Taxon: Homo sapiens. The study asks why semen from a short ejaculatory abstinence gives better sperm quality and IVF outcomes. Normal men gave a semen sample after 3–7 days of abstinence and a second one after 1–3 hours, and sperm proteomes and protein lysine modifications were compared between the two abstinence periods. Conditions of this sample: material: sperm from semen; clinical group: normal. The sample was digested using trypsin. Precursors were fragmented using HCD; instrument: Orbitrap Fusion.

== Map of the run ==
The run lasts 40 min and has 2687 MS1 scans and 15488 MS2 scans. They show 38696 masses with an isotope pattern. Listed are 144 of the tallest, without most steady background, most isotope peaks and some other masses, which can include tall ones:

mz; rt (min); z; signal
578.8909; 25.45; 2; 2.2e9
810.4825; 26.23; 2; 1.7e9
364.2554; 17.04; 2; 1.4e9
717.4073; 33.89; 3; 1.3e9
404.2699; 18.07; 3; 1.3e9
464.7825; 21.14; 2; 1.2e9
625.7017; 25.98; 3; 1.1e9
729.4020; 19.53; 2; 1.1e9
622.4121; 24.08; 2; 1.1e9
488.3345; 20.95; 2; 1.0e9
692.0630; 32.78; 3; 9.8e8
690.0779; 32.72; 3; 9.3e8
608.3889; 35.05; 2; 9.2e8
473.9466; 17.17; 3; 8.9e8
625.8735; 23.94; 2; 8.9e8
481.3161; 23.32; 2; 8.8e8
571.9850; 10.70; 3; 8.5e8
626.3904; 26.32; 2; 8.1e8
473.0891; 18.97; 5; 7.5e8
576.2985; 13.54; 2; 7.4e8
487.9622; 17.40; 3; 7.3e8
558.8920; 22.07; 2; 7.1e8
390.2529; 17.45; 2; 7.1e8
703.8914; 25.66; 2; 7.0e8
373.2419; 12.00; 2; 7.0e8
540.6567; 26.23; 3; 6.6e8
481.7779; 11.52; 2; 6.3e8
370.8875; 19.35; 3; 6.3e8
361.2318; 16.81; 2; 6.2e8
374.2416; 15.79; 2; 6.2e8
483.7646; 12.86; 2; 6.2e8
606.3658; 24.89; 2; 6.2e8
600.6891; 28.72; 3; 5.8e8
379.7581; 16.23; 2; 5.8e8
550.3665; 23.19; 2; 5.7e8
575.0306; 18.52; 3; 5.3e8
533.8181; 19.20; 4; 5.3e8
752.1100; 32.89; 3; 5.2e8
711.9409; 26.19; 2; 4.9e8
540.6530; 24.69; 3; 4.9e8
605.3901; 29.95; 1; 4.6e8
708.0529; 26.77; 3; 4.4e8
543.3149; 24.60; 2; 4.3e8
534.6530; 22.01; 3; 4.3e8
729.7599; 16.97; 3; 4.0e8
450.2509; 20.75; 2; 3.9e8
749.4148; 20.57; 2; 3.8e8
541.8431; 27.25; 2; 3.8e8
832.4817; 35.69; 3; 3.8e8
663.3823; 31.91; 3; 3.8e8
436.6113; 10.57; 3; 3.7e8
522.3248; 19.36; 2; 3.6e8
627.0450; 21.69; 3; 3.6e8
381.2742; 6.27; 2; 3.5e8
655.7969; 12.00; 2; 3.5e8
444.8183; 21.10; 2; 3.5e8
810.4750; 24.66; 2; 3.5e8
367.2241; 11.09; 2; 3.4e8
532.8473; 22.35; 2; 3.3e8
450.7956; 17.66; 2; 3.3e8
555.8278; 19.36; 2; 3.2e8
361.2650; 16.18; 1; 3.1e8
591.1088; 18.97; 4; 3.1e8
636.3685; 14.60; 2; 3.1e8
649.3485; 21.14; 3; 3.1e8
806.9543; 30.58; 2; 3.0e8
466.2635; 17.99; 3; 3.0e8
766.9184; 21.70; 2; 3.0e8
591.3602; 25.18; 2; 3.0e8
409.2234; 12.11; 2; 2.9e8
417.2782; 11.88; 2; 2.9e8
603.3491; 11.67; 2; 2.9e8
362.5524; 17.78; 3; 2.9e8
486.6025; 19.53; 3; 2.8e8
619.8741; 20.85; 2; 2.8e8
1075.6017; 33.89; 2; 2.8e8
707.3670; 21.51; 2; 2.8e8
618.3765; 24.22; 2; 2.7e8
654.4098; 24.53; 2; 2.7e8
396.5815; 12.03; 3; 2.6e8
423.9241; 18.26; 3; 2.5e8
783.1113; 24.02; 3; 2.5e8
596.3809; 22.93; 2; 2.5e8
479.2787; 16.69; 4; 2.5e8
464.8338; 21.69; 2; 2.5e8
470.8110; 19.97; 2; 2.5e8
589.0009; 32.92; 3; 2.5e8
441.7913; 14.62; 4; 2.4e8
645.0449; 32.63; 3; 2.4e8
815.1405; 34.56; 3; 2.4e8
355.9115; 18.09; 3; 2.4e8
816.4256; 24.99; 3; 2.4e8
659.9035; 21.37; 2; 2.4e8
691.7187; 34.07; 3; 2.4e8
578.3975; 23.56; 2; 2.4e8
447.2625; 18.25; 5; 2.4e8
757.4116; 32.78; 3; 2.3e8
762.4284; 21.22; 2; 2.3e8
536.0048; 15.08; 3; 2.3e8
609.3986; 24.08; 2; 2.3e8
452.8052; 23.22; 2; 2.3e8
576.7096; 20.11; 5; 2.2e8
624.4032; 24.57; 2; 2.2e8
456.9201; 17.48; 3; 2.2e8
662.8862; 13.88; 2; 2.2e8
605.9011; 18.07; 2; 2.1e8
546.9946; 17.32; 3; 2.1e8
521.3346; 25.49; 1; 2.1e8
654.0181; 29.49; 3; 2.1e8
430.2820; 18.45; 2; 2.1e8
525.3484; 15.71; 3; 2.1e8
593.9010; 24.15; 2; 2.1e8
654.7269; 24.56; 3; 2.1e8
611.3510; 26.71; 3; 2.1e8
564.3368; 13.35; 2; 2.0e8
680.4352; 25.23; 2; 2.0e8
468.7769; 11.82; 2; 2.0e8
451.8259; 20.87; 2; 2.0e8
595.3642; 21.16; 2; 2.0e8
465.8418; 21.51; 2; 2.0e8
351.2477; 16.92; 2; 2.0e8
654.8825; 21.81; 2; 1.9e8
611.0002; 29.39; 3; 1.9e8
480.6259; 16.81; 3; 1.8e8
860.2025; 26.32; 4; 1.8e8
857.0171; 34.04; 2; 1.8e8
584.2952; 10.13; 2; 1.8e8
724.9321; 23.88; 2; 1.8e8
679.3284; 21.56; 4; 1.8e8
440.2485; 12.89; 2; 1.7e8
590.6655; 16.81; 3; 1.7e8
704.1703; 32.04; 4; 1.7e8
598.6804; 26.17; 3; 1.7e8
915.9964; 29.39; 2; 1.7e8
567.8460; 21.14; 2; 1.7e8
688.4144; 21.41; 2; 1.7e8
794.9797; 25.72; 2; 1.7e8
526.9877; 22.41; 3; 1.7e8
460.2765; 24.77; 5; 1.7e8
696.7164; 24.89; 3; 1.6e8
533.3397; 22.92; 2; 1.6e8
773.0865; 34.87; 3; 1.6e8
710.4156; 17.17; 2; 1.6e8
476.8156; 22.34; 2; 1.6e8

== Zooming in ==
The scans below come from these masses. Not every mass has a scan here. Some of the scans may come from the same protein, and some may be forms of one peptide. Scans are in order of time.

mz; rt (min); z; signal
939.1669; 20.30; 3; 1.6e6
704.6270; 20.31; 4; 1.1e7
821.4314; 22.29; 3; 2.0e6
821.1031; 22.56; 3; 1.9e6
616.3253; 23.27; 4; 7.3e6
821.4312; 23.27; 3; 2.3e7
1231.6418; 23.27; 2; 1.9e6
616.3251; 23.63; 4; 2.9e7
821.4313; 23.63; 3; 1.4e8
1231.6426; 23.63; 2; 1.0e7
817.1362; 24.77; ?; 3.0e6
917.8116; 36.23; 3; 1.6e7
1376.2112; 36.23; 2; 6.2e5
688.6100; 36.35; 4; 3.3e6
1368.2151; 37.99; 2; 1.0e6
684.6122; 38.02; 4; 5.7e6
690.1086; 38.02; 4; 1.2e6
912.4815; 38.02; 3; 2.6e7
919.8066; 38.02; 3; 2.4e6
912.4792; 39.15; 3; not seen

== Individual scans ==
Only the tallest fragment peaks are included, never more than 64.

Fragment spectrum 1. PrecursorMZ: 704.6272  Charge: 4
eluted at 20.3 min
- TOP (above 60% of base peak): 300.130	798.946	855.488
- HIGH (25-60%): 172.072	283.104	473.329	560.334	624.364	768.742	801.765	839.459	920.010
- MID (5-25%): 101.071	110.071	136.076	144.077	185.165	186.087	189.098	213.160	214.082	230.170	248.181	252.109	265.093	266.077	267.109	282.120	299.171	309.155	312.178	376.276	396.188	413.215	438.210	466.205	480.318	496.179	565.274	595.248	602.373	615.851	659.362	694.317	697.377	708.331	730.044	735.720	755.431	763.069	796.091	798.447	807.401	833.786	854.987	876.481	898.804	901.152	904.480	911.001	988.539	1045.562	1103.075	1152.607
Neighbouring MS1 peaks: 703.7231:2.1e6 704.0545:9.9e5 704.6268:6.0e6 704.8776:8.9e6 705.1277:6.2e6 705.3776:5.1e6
Assignments: 376.276 is y1, 473.329 is y2, 602.373 is y3, 480.318 is y4 2+, 560.334 is y5 2+, 624.364 is y6 2+, 755.431 is y8 2+, 798.946 is y9 2+, 855.488 is y10 2+, 920.010 is y11 2+, 988.539 is y12 2+, 659.362 is y12 3+, 1045.562 is y13 2+, 697.377 is y13 3+, 1103.075 is y14 2+, 735.720 is y14 3+, 1152.607 is y15 2+, 768.742 is y15 3+, 801.765 is y16 3+, 839.459 is y17 3+, 901.152 is y19 3+, 172.072 is b2, 300.130 is b3, 413.215 is b4, 615.851 is y6-NH3 2+, 911.001 is y11-H2O 2+, 282.120 is b3-H2O, 283.104 is b3-NH3, 396.188 is b4-NH3, 144.077 is a2, 185.165 is int. LV-CO, 186.087 is int. GQ, 213.160 is int. LV, 252.109 is int. NH, 267.109 is int. HE, 299.171 is int. GQL, 466.205 is int. VDNH, 496.179 is int. DNHE, 101.071 is immonium Q, 110.071 is immonium H, 136.076 is immonium Y, 230.170 is cleaved tag
Leading candidate: NGQLVVDNHEISVYQC(+57.02)K(+229.16)EPK(+229.16) (prob. 99%)
From: Glyceraldehyde-3-phosphate dehydrogenase, testis-specific (GAPDHS, O14556)

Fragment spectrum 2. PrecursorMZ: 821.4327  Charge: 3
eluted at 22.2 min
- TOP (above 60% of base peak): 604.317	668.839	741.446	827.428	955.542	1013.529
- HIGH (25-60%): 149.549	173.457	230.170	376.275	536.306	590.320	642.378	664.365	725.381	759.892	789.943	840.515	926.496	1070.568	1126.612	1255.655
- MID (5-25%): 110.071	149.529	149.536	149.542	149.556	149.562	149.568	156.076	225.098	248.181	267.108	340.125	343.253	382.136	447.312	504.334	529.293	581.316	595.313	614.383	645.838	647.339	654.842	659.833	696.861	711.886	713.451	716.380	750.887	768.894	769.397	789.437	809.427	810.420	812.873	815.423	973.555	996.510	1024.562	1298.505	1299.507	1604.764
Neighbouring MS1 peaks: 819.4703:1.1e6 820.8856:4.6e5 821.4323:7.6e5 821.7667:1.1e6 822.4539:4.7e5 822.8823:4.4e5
Assignments: 376.275 is y1, 536.306 is y2, 664.365 is y3, 827.428 is y4, 926.496 is y5, 1013.529 is y6, 1126.612 is y7, 1255.655 is y8, 696.861 is y9 2+, 529.293 is b3, 642.378 is b4, 741.446 is b5, 840.515 is b6, 955.542 is b7, 1070.568 is b8, 604.317 is b9 2+, 668.839 is b10 2+, 725.381 is b11 2+, 768.894 is b12 2+, 647.339 is y3-NH3, 996.510 is y6-NH3, 1604.764 is y11-H2O, 595.313 is b9-H2O 2+, 659.833 is b10-H2O 2+, 716.380 is b11-H2O 2+, 759.892 is b12-H2O 2+, 809.427 is b13-H2O 2+, 614.383 is a4, 713.451 is a5, 815.423 is precursor-H2O 3+, 267.108 is int. HE, 382.136 is int. N(+0.98)HE, 110.071 is immonium H, 230.170 is cleaved tag, 769.397 is b12 2+ isotope
Leading candidate: (+229.16)-NGQLVVDN(+0.98)HEISVYQC(+57.02)K(+229.16) (prob. 99%)
From: Glyceraldehyde-3-phosphate dehydrogenase, testis-specific (GAPDHS, O14556)

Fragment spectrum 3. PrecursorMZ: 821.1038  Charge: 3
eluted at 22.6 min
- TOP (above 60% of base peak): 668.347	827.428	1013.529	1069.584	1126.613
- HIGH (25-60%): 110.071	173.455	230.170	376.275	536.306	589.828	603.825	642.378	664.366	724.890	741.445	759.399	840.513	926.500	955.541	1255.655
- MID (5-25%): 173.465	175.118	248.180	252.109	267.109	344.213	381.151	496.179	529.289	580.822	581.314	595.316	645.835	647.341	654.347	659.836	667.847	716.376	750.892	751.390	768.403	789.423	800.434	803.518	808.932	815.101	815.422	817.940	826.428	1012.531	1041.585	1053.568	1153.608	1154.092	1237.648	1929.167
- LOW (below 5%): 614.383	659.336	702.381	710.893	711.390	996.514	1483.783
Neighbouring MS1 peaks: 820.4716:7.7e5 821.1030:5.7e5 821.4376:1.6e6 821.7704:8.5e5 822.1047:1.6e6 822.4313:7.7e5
Compared with scan 2, the neutral mass is about 0.99 Da lighter. The peaks in common include scan 2's y1, y2, y3, y4, y5, y6, y7 and y8. Moved by the same mass, divided by the ion's charge: that scan's b8 to 1069.584, b9 2+ to 603.825, b10 2+ to 668.347, b11 2+ to 724.890, b12 2+ to 768.403.
Assignments: 376.275 is y1, 536.306 is y2, 664.366 is y3, 827.428 is y4, 926.500 is y5, 1013.529 is y6, 1126.613 is y7, 1255.655 is y8, 344.213 is b1, 529.289 is b3, 642.378 is b4, 741.445 is b5, 840.513 is b6, 955.541 is b7, 1069.584 is b8, 603.825 is b9 2+, 668.347 is b10 2+, 724.890 is b11 2+, 768.403 is b12 2+, 817.940 is b13 2+, 647.341 is y3-NH3, 1237.648 is y8-H2O, 595.316 is b9-NH3 2+, 659.336 is b10-H2O 2+, 659.836 is b10-NH3 2+, 716.376 is b11-NH3 2+, 759.399 is b12-H2O 2+, 808.932 is b13-H2O 2+, 614.383 is a4, 1041.585 is a8, 815.101 is precursor-H2O 3+, 815.422 is precursor-NH3 3+, 252.109 is int. NH, 267.109 is int. HE, 381.151 is int. NHE, 496.179 is int. DNHE, 110.071 is immonium H, 230.170 is cleaved tag
Leading candidate: (+229.16)-NGQLVVDNHEISVYQC(+57.02)K(+229.16) (prob. 99%)
From: Glyceraldehyde-3-phosphate dehydrogenase, testis-specific (GAPDHS, O14556)

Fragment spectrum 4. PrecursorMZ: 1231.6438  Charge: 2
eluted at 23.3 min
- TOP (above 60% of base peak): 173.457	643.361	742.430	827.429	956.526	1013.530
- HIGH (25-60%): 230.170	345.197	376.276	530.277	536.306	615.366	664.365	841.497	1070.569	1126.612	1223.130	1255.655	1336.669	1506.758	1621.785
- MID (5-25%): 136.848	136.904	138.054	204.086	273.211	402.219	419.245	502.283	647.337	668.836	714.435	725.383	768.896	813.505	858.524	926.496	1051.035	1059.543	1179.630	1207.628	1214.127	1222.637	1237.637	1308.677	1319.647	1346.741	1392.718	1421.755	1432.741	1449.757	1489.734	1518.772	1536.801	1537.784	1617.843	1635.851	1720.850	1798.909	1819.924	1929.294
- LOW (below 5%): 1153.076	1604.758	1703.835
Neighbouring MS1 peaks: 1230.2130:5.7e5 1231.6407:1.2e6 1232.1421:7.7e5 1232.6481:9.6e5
Same neutral mass as scan 2, in a different charge state. A modification may sit on another residue here, which would move the fragments between the two sites. Shared peaks include scan 2's y1, y2, y3, y4, y5, y6, y7 and y8.
Assignments: 376.276 is y1, 536.306 is y2, 664.365 is y3, 827.429 is y4, 926.496 is y5, 1013.530 is y6, 1126.612 is y7, 1255.655 is y8, 1392.718 is y9, 1506.758 is y10, 1621.785 is y11, 1720.850 is y12, 1819.924 is y13, 1059.543 is y16 2+, 345.197 is b1, 402.219 is b2, 530.277 is b3, 643.361 is b4, 742.430 is b5, 841.497 is b6, 956.526 is b7, 1070.569 is b8, 1207.628 is b9, 1336.669 is b10, 668.836 is b10 2+, 1449.757 is b11, 725.383 is b11 2+, 768.896 is b12 2+, 1635.851 is b13, 1798.909 is b14, 647.337 is y3-NH3, 1237.637 is y8-H2O, 1489.734 is y10-NH3, 1604.758 is y11-NH3, 1703.835 is y12-NH3, 1051.035 is y16-NH3 2+, 1319.647 is b10-NH3, 1518.772 is b12-H2O, 1617.843 is b13-H2O, 502.283 is a3, 615.366 is a4, 714.435 is a5, 813.505 is a6, 1179.630 is a9, 1308.677 is a10, 1421.755 is a11, 1222.637 is precursor-H2O 2+, 1223.130 is precursor-NH3 2+, 230.170 is cleaved tag
Leading candidate: (+229.16)-N(+0.98)GQLVVDNHEISVYQC(+57.02)K(+229.16) (prob. 99%)
From: Glyceraldehyde-3-phosphate dehydrogenase, testis-specific (GAPDHS, O14556)

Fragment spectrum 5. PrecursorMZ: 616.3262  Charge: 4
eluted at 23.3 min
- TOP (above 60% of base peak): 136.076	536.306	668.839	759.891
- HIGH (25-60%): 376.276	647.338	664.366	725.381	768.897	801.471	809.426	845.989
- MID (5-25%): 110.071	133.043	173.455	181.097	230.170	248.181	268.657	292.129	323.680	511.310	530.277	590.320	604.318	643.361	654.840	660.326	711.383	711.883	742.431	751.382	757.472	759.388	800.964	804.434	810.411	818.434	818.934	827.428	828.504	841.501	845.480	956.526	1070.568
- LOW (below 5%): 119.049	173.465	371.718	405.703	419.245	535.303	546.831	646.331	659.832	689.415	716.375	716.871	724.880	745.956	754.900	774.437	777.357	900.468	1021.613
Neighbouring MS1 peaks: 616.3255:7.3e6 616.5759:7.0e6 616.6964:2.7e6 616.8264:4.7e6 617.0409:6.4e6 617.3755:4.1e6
The same neutral mass as scan 2, in a different charge state. A modification may sit on another residue here, which would move the fragments between the two sites. The peaks in common include that scan's b9 2+, b10 2+, b11 2+, b12 2+, y1, y2, y3 and y4.
Assignments: 376.276 is y1, 536.306 is y2, 268.657 is y2 2+, 664.366 is y3, 827.428 is y4, 530.277 is b3, 643.361 is b4, 742.431 is b5, 841.501 is b6, 956.526 is b7, 1070.568 is b8, 604.318 is b9 2+, 668.839 is b10 2+, 725.381 is b11 2+, 768.897 is b12 2+, 818.434 is b13 2+, 647.338 is y3-NH3, 405.703 is y4-NH3 2+, 659.832 is b10-H2O 2+, 660.326 is b10-NH3 2+, 716.375 is b11-H2O 2+, 716.871 is b11-NH3 2+, 759.891 is b12-H2O 2+, 809.426 is b13-H2O 2+, 292.129 is int. YQ, 110.071 is immonium H, 133.043 is immonium C(cam), 136.076 is immonium Y, 230.170 is cleaved tag, 818.934 is b13 2+ isotope
Leading candidate: (+229.16)-N(+0.98)GQLVVDNHEISVYQC(+57.02)K(+229.16) (prob. 98%)
From: Glyceraldehyde-3-phosphate dehydrogenase, testis-specific (GAPDHS, O14556)

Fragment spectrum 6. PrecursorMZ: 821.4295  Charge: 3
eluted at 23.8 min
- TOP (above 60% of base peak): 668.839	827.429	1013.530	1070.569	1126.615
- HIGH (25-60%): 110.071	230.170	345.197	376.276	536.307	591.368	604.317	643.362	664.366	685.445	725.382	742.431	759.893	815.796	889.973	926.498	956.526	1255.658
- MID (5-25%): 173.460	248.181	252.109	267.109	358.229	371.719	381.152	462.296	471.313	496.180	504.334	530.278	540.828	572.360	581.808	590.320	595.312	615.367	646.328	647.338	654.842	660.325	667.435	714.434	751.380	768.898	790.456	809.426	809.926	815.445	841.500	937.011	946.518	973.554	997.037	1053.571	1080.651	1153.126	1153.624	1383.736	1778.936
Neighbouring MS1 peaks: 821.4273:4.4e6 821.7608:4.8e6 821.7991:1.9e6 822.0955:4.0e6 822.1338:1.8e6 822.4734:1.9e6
Same neutral mass as scan 4, in a different charge state. Shared peaks include that scan's y1, y2, y3, y4, y5, y6, y7 and y8.
Assignments: 376.276 is y1, 536.307 is y2, 664.366 is y3, 827.429 is y4, 926.498 is y5, 1013.530 is y6, 1126.615 is y7, 1255.658 is y8, 345.197 is b1, 530.278 is b3, 643.362 is b4, 742.431 is b5, 841.500 is b6, 956.526 is b7, 1070.569 is b8, 604.317 is b9 2+, 668.839 is b10 2+, 725.382 is b11 2+, 768.898 is b12 2+, 647.338 is y3-NH3, 595.312 is b9-H2O 2+, 660.325 is b10-NH3 2+, 759.893 is b12-H2O 2+, 809.426 is b13-H2O 2+, 809.926 is b13-NH3 2+, 615.367 is a4, 714.434 is a5, 252.109 is int. NH, 267.109 is int. HE, 381.152 is int. NHE, 496.180 is int. DNHE, 110.071 is immonium H, 230.170 is cleaved tag
Leading candidate: (+229.16)-N(+0.98)GQLVVDNHEISVYQC(+57.02)K(+229.16) (prob. 99%)
From: Glyceraldehyde-3-phosphate dehydrogenase, testis-specific (GAPDHS, O14556)

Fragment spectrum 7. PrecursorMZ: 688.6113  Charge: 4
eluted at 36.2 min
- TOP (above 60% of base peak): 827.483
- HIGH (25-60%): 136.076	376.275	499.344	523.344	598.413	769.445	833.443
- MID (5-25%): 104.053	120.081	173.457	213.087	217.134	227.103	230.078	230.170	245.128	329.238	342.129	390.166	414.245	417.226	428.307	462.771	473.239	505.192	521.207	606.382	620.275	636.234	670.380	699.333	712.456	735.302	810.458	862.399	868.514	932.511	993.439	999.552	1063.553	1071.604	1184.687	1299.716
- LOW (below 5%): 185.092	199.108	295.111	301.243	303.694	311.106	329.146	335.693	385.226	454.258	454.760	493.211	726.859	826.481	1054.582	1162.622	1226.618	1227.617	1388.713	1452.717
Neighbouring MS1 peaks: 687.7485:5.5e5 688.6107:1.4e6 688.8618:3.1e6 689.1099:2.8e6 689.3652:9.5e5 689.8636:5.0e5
Assignments: 376.275 is y1, 523.344 is y2, 670.380 is y3, 335.693 is y3 2+, 833.443 is y4, 417.226 is y4 2+, 932.511 is y5, 1063.553 is y6, 1226.618 is y7, 1452.717 is y9, 726.859 is y9 2+, 329.238 is b1, 428.307 is b2, 499.344 is b3, 598.413 is b4, 712.456 is b5, 827.483 is b6, 1071.604 is b8, 1184.687 is b9, 1299.716 is b10, 606.382 is y3-CH4SO, 303.694 is y3-CH4SO 2+, 769.445 is y4-CH4SO, 385.226 is y4-CH4SO 2+, 868.514 is y5-CH4SO, 999.552 is y6-CH4SO, 1162.622 is y7-CH4SO, 1388.713 is y9-CH4SO, 810.458 is b6-NH3, 1054.582 is b8-NH3, 301.243 is a1, 185.092 is int. DP-CO, 199.108 is int. PE-CO, 213.087 is int. DP, 217.134 is int. PF-CO, 227.103 is int. PE, 230.078 is int. ND, 245.128 is int. PF, 295.111 is int. YM, 311.106 is int. YM(+15.99), 329.146 is int. VND, 342.129 is int. DPE, 390.166 is int. PEY, 473.239 is int. DPFI, 505.192 is int. DPEY, 521.207 is int. PEYM, 620.275 is int. PEYMV, 699.333 is int. PFIDPE, 104.053 is immonium M, 120.081 is immonium F, 136.076 is immonium Y, 230.170 is cleaved tag, 1227.617 is y7 isotope
Leading candidate: (+229.16)-VVAVNDPFIDPEYMVYM(+15.99)FK(+229.16) (prob. 99%)
From: Glyceraldehyde-3-phosphate dehydrogenase, testis-specific (GAPDHS, O14556)

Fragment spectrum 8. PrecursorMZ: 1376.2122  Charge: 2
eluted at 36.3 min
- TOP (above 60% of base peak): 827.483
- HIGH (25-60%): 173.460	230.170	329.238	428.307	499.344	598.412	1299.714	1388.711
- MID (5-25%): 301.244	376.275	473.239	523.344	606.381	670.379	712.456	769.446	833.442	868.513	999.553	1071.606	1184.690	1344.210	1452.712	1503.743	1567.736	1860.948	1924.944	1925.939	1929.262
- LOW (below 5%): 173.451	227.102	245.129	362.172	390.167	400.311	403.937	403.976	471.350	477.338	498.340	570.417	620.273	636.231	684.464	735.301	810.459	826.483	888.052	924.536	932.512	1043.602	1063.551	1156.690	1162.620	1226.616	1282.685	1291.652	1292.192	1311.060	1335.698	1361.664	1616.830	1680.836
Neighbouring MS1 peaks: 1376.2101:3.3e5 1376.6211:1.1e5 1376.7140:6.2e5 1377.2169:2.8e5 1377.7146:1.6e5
The same neutral mass as scan 7, in a different charge state and at about the same time. The peaks in common include scan 7's y1, y2, y3, y4, y5, y6, y7 and y9.
Assignments: 376.275 is y1, 523.344 is y2, 670.379 is y3, 833.442 is y4, 932.512 is y5, 1063.551 is y6, 1226.616 is y7, 1452.712 is y9, 1567.736 is y10, 1680.836 is y11, 1924.944 is y13, 329.238 is b1, 428.307 is b2, 499.344 is b3, 598.412 is b4, 712.456 is b5, 827.483 is b6, 924.536 is b7, 1071.606 is b8, 1184.690 is b9, 1299.714 is b10, 606.381 is y3-CH4SO, 769.446 is y4-CH4SO, 868.513 is y5-CH4SO, 999.553 is y6-CH4SO, 1162.620 is y7-CH4SO, 1291.652 is y8-CH4SO, 1388.711 is y9-CH4SO, 1503.743 is y10-CH4SO, 1616.830 is y11-CH4SO, 1860.948 is y13-CH4SO, 810.459 is b6-NH3, 1282.685 is b10-NH3, 301.244 is a1, 400.311 is a2, 471.350 is a3, 570.417 is a4, 684.464 is a5, 1043.602 is a8, 1156.690 is a9, 1344.210 is precursor-CH4SO 2+, 227.102 is int. PE, 245.129 is int. PF, 390.167 is int. PEY, 473.239 is int. DPFI, 620.273 is int. PEYMV, 230.170 is cleaved tag, 1925.939 is y13 isotope
Leading candidate: (+229.16)-VVAVNDPFIDPEYMVYM(+15.99)FK(+229.16) (prob. 99%)
From: Glyceraldehyde-3-phosphate dehydrogenase, testis-specific (GAPDHS, O14556)

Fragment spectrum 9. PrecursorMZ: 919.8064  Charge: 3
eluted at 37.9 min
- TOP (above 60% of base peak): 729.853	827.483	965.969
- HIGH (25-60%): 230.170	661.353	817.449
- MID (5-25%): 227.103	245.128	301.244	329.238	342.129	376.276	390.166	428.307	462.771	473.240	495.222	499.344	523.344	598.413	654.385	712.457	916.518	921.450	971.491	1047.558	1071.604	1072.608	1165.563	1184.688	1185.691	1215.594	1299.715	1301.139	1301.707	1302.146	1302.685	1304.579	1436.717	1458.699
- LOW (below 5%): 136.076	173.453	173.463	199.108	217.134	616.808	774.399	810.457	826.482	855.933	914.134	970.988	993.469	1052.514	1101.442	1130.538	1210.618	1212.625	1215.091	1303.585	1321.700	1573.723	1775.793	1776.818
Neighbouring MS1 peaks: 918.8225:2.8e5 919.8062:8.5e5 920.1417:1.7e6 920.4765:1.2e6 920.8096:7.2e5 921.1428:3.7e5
Against scan 7, this peptide measures about 5.98 Da heavier. The peaks in common include that scan's b4, b5, b6, b8, b9, b10, y1 and y2. Shifted by that mass, divided by the ion's charge: that scan's y9 to 1458.699, y9 2+ to 729.853.
Assignments: 376.276 is y1, 523.344 is y2, 654.385 is y3, 817.449 is y4, 916.518 is y5, 1047.558 is y6, 1210.618 is y7, 1458.699 is y9, 729.853 is y9 2+, 1573.723 is y10, 965.969 is y13 2+, 1165.563 is y17 2+, 1215.091 is y18 2+, 329.238 is b1, 428.307 is b2, 499.344 is b3, 598.413 is b4, 712.457 is b5, 827.483 is b6, 1071.604 is b8, 1184.688 is b9, 1299.715 is b10, 810.457 is b6-NH3, 301.244 is a1, 914.134 is precursor-NH3 3+, 217.134 is int. PF-CO, 245.128 is int. PF, 473.240 is int. DPFI, 136.076 is immonium Y, 230.170 is cleaved tag, 1185.691 is b9 isotope, 1215.594 is y18 2+ isotope
Leading candidate: (+229.16)-VVAVNDPFIDPEYMVYMFK(+229.16), carrying a sodium ion in place of a proton (+21.982 Da) at an undetermined site (prob. 90%)
From: Glyceraldehyde-3-phosphate dehydrogenase, testis-specific (GAPDHS, O14556)

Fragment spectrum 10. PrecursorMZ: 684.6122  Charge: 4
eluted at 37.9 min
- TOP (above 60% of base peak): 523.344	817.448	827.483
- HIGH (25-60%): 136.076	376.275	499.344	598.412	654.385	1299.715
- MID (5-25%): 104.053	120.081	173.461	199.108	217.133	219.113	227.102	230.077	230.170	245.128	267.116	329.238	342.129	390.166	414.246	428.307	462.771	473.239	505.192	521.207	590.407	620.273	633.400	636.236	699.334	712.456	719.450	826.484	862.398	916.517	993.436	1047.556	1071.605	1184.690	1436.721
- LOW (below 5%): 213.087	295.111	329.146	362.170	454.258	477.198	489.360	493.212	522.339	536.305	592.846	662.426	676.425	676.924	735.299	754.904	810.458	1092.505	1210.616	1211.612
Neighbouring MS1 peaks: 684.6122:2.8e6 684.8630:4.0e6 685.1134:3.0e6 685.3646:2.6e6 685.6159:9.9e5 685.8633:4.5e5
Compared with scan 8, the neutral mass is about 15.99 Da lighter. Shared peaks include that scan's b4, b5, b6, b8, b9, b10, y1 and y2. Moved by the same mass: that scan's y3 to 654.385, y4 to 817.448, y5 to 916.517, y6 to 1047.556, y7 to 1210.616.
Assignments: 376.275 is y1, 523.344 is y2, 654.385 is y3, 817.448 is y4, 916.517 is y5, 1047.556 is y6, 1210.616 is y7, 1436.721 is y9, 329.238 is b1, 428.307 is b2, 499.344 is b3, 598.412 is b4, 712.456 is b5, 827.483 is b6, 1071.605 is b8, 1184.690 is b9, 1299.715 is b10, 810.458 is b6-NH3, 199.108 is int. PE-CO, 213.087 is int. DP, 217.133 is int. PF-CO, 227.102 is int. PE, 230.077 is int. ND, 245.128 is int. PF, 267.116 is int. YM-CO, 295.111 is int. YM, 329.146 is int. VND, 342.129 is int. DPE, 390.166 is int. PEY, 473.239 is int. DPFI, 505.192 is int. DPEY, 521.207 is int. PEYM, 620.273 is int. PEYMV, 699.334 is int. PFIDPE, 104.053 is immonium M, 120.081 is immonium F, 136.076 is immonium Y, 230.170 is cleaved tag, 1211.612 is y7 isotope
Leading candidate: (+229.16)-VVAVNDPFIDPEYMVYMFK(+229.16) (prob. 99%)
From: Glyceraldehyde-3-phosphate dehydrogenase, testis-specific (GAPDHS, O14556)

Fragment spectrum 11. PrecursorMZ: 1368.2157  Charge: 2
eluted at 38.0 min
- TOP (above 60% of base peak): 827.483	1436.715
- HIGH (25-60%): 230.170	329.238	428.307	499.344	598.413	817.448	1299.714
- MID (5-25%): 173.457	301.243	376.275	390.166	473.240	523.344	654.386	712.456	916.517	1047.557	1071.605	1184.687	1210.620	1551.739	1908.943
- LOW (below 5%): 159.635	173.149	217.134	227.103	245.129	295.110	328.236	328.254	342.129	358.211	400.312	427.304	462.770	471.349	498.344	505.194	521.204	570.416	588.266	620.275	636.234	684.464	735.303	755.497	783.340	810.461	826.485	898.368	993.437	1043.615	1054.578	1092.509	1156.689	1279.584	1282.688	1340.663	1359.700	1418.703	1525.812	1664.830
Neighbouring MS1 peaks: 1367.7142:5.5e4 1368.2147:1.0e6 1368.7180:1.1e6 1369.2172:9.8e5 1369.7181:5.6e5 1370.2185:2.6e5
Same neutral mass as scan 10, at another charge and at about the same time. The peaks in common include that scan's y1, y2, y3, y4, y5, y6, y7 and y9.
Assignments: 376.275 is y1, 523.344 is y2, 654.386 is y3, 817.448 is y4, 916.517 is y5, 1047.557 is y6, 1210.620 is y7, 1436.715 is y9, 1551.739 is y10, 1664.830 is y11, 1908.943 is y13, 329.238 is b1, 428.307 is b2, 499.344 is b3, 598.413 is b4, 712.456 is b5, 827.483 is b6, 1071.605 is b8, 1184.687 is b9, 1299.714 is b10, 1525.812 is b12, 1418.703 is y9-H2O, 810.461 is b6-NH3, 1054.578 is b8-NH3, 1282.688 is b10-NH3, 301.243 is a1, 400.312 is a2, 471.349 is a3, 570.416 is a4, 684.464 is a5, 1043.615 is a8, 1156.689 is a9, 1359.700 is precursor-NH3 2+, 217.134 is int. PF-CO, 227.103 is int. PE, 245.129 is int. PF, 295.110 is int. YM, 342.129 is int. DPE, 358.211 is int. PFI, 390.166 is int. PEY, 473.240 is int. DPFI, 505.194 is int. DPEY, 521.204 is int. PEYM, 620.275 is int. PEYMV, 783.340 is int. PEYMVY, 230.170 is cleaved tag
Leading candidate: (+229.16)-VVAVNDPFIDPEYMVYMFK(+229.16) (prob. 99%)
From: Glyceraldehyde-3-phosphate dehydrogenase, testis-specific (GAPDHS, O14556)

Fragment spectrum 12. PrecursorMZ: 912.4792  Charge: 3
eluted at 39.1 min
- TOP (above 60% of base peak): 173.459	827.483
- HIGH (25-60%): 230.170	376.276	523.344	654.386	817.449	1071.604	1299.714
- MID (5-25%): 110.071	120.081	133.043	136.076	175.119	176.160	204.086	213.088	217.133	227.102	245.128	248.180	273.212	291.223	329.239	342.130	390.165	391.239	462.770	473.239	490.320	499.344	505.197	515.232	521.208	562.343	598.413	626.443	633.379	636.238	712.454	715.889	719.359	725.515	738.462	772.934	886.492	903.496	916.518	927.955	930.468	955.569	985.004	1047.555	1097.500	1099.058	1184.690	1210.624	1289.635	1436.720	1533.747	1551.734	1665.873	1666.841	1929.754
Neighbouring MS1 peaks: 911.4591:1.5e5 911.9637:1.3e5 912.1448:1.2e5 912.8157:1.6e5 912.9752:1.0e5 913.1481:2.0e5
Same neutral mass as scan 11, in a different charge state. The peaks in common include that scan's y2, y3, y4, y5, y6, y7, y9 and y10.
Assignments: 376.276 is y1, 523.344 is y2, 654.386 is y3, 817.449 is y4, 916.518 is y5, 1047.555 is y6, 1210.624 is y7, 1436.720 is y9, 1551.734 is y10, 329.239 is b1, 499.344 is b3, 598.413 is b4, 712.454 is b5, 827.483 is b6, 1071.604 is b8, 1184.690 is b9, 1299.714 is b10, 213.088 is int. DP, 217.133 is int. PF-CO, 227.102 is int. PE, 245.128 is int. PF, 342.130 is int. DPE, 390.165 is int. PEY, 473.239 is int. DPFI, 505.197 is int. DPEY, 521.208 is int. PEYM, 120.081 is immonium F, 136.076 is immonium Y, 230.170 is cleaved tag
Leading candidate: (+229.16)-VVAVNDPFIDPEYMVYMFK(+229.16) (prob. 99%)
From: Glyceraldehyde-3-phosphate dehydrogenase, testis-specific (GAPDHS, O14556)

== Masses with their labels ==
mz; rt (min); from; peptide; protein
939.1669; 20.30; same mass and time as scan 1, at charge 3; NGQLVVDNHEISVYQC(+57.02)K(+229.16)EPK(+229.16); GAPDHS
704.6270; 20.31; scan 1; NGQLVVDNHEISVYQC(+57.02)K(+229.16)EPK(+229.16); GAPDHS
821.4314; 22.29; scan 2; (+229.16)-NGQLVVDN(+0.98)HEISVYQC(+57.02)K(+229.16); GAPDHS
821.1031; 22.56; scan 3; (+229.16)-NGQLVVDNHEISVYQC(+57.02)K(+229.16); GAPDHS
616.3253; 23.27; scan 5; (+229.16)-N(+0.98)GQLVVDNHEISVYQC(+57.02)K(+229.16); GAPDHS
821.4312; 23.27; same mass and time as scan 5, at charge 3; (+229.16)-N(+0.98)GQLVVDNHEISVYQC(+57.02)K(+229.16); GAPDHS
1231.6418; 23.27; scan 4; (+229.16)-N(+0.98)GQLVVDNHEISVYQC(+57.02)K(+229.16); GAPDHS
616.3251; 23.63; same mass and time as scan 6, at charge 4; (+229.16)-N(+0.98)GQLVVDNHEISVYQC(+57.02)K(+229.16); GAPDHS
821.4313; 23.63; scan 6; (+229.16)-N(+0.98)GQLVVDNHEISVYQC(+57.02)K(+229.16); GAPDHS
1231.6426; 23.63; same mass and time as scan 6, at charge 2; (+229.16)-N(+0.98)GQLVVDNHEISVYQC(+57.02)K(+229.16); GAPDHS
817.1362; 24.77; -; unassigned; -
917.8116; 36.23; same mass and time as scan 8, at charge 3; (+229.16)-VVAVNDPFIDPEYMVYM(+15.99)FK(+229.16); GAPDHS
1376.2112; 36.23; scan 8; (+229.16)-VVAVNDPFIDPEYMVYM(+15.99)FK(+229.16); GAPDHS
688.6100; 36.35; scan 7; (+229.16)-VVAVNDPFIDPEYMVYM(+15.99)FK(+229.16); GAPDHS
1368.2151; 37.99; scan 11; (+229.16)-VVAVNDPFIDPEYMVYMFK(+229.16); GAPDHS
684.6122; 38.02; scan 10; (+229.16)-VVAVNDPFIDPEYMVYMFK(+229.16); GAPDHS
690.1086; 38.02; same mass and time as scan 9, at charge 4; (+229.16)-VVAVNDPFIDPEYMVYMFK(+229.16) with a sodium ion in place of a proton (+21.982 Da) (unlocalised); GAPDHS
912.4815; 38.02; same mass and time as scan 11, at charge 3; (+229.16)-VVAVNDPFIDPEYMVYMFK(+229.16); GAPDHS
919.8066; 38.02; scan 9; (+229.16)-VVAVNDPFIDPEYMVYMFK(+229.16) + a sodium ion in place of a proton (+21.982 Da) (site open); GAPDHS
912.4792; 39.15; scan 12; (+229.16)-VVAVNDPFIDPEYMVYMFK(+229.16); GAPDHS

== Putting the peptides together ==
- Scans 1, 2, 3, 4, 5, 6, 7, 8, 9, 10, 11 and 12: 3 peptides of Glyceraldehyde-3-phosphate dehydrogenase, testis-specific (GAPDHS, O14556). These scans cover residues 101-119 and 135-154 of its 408 residues.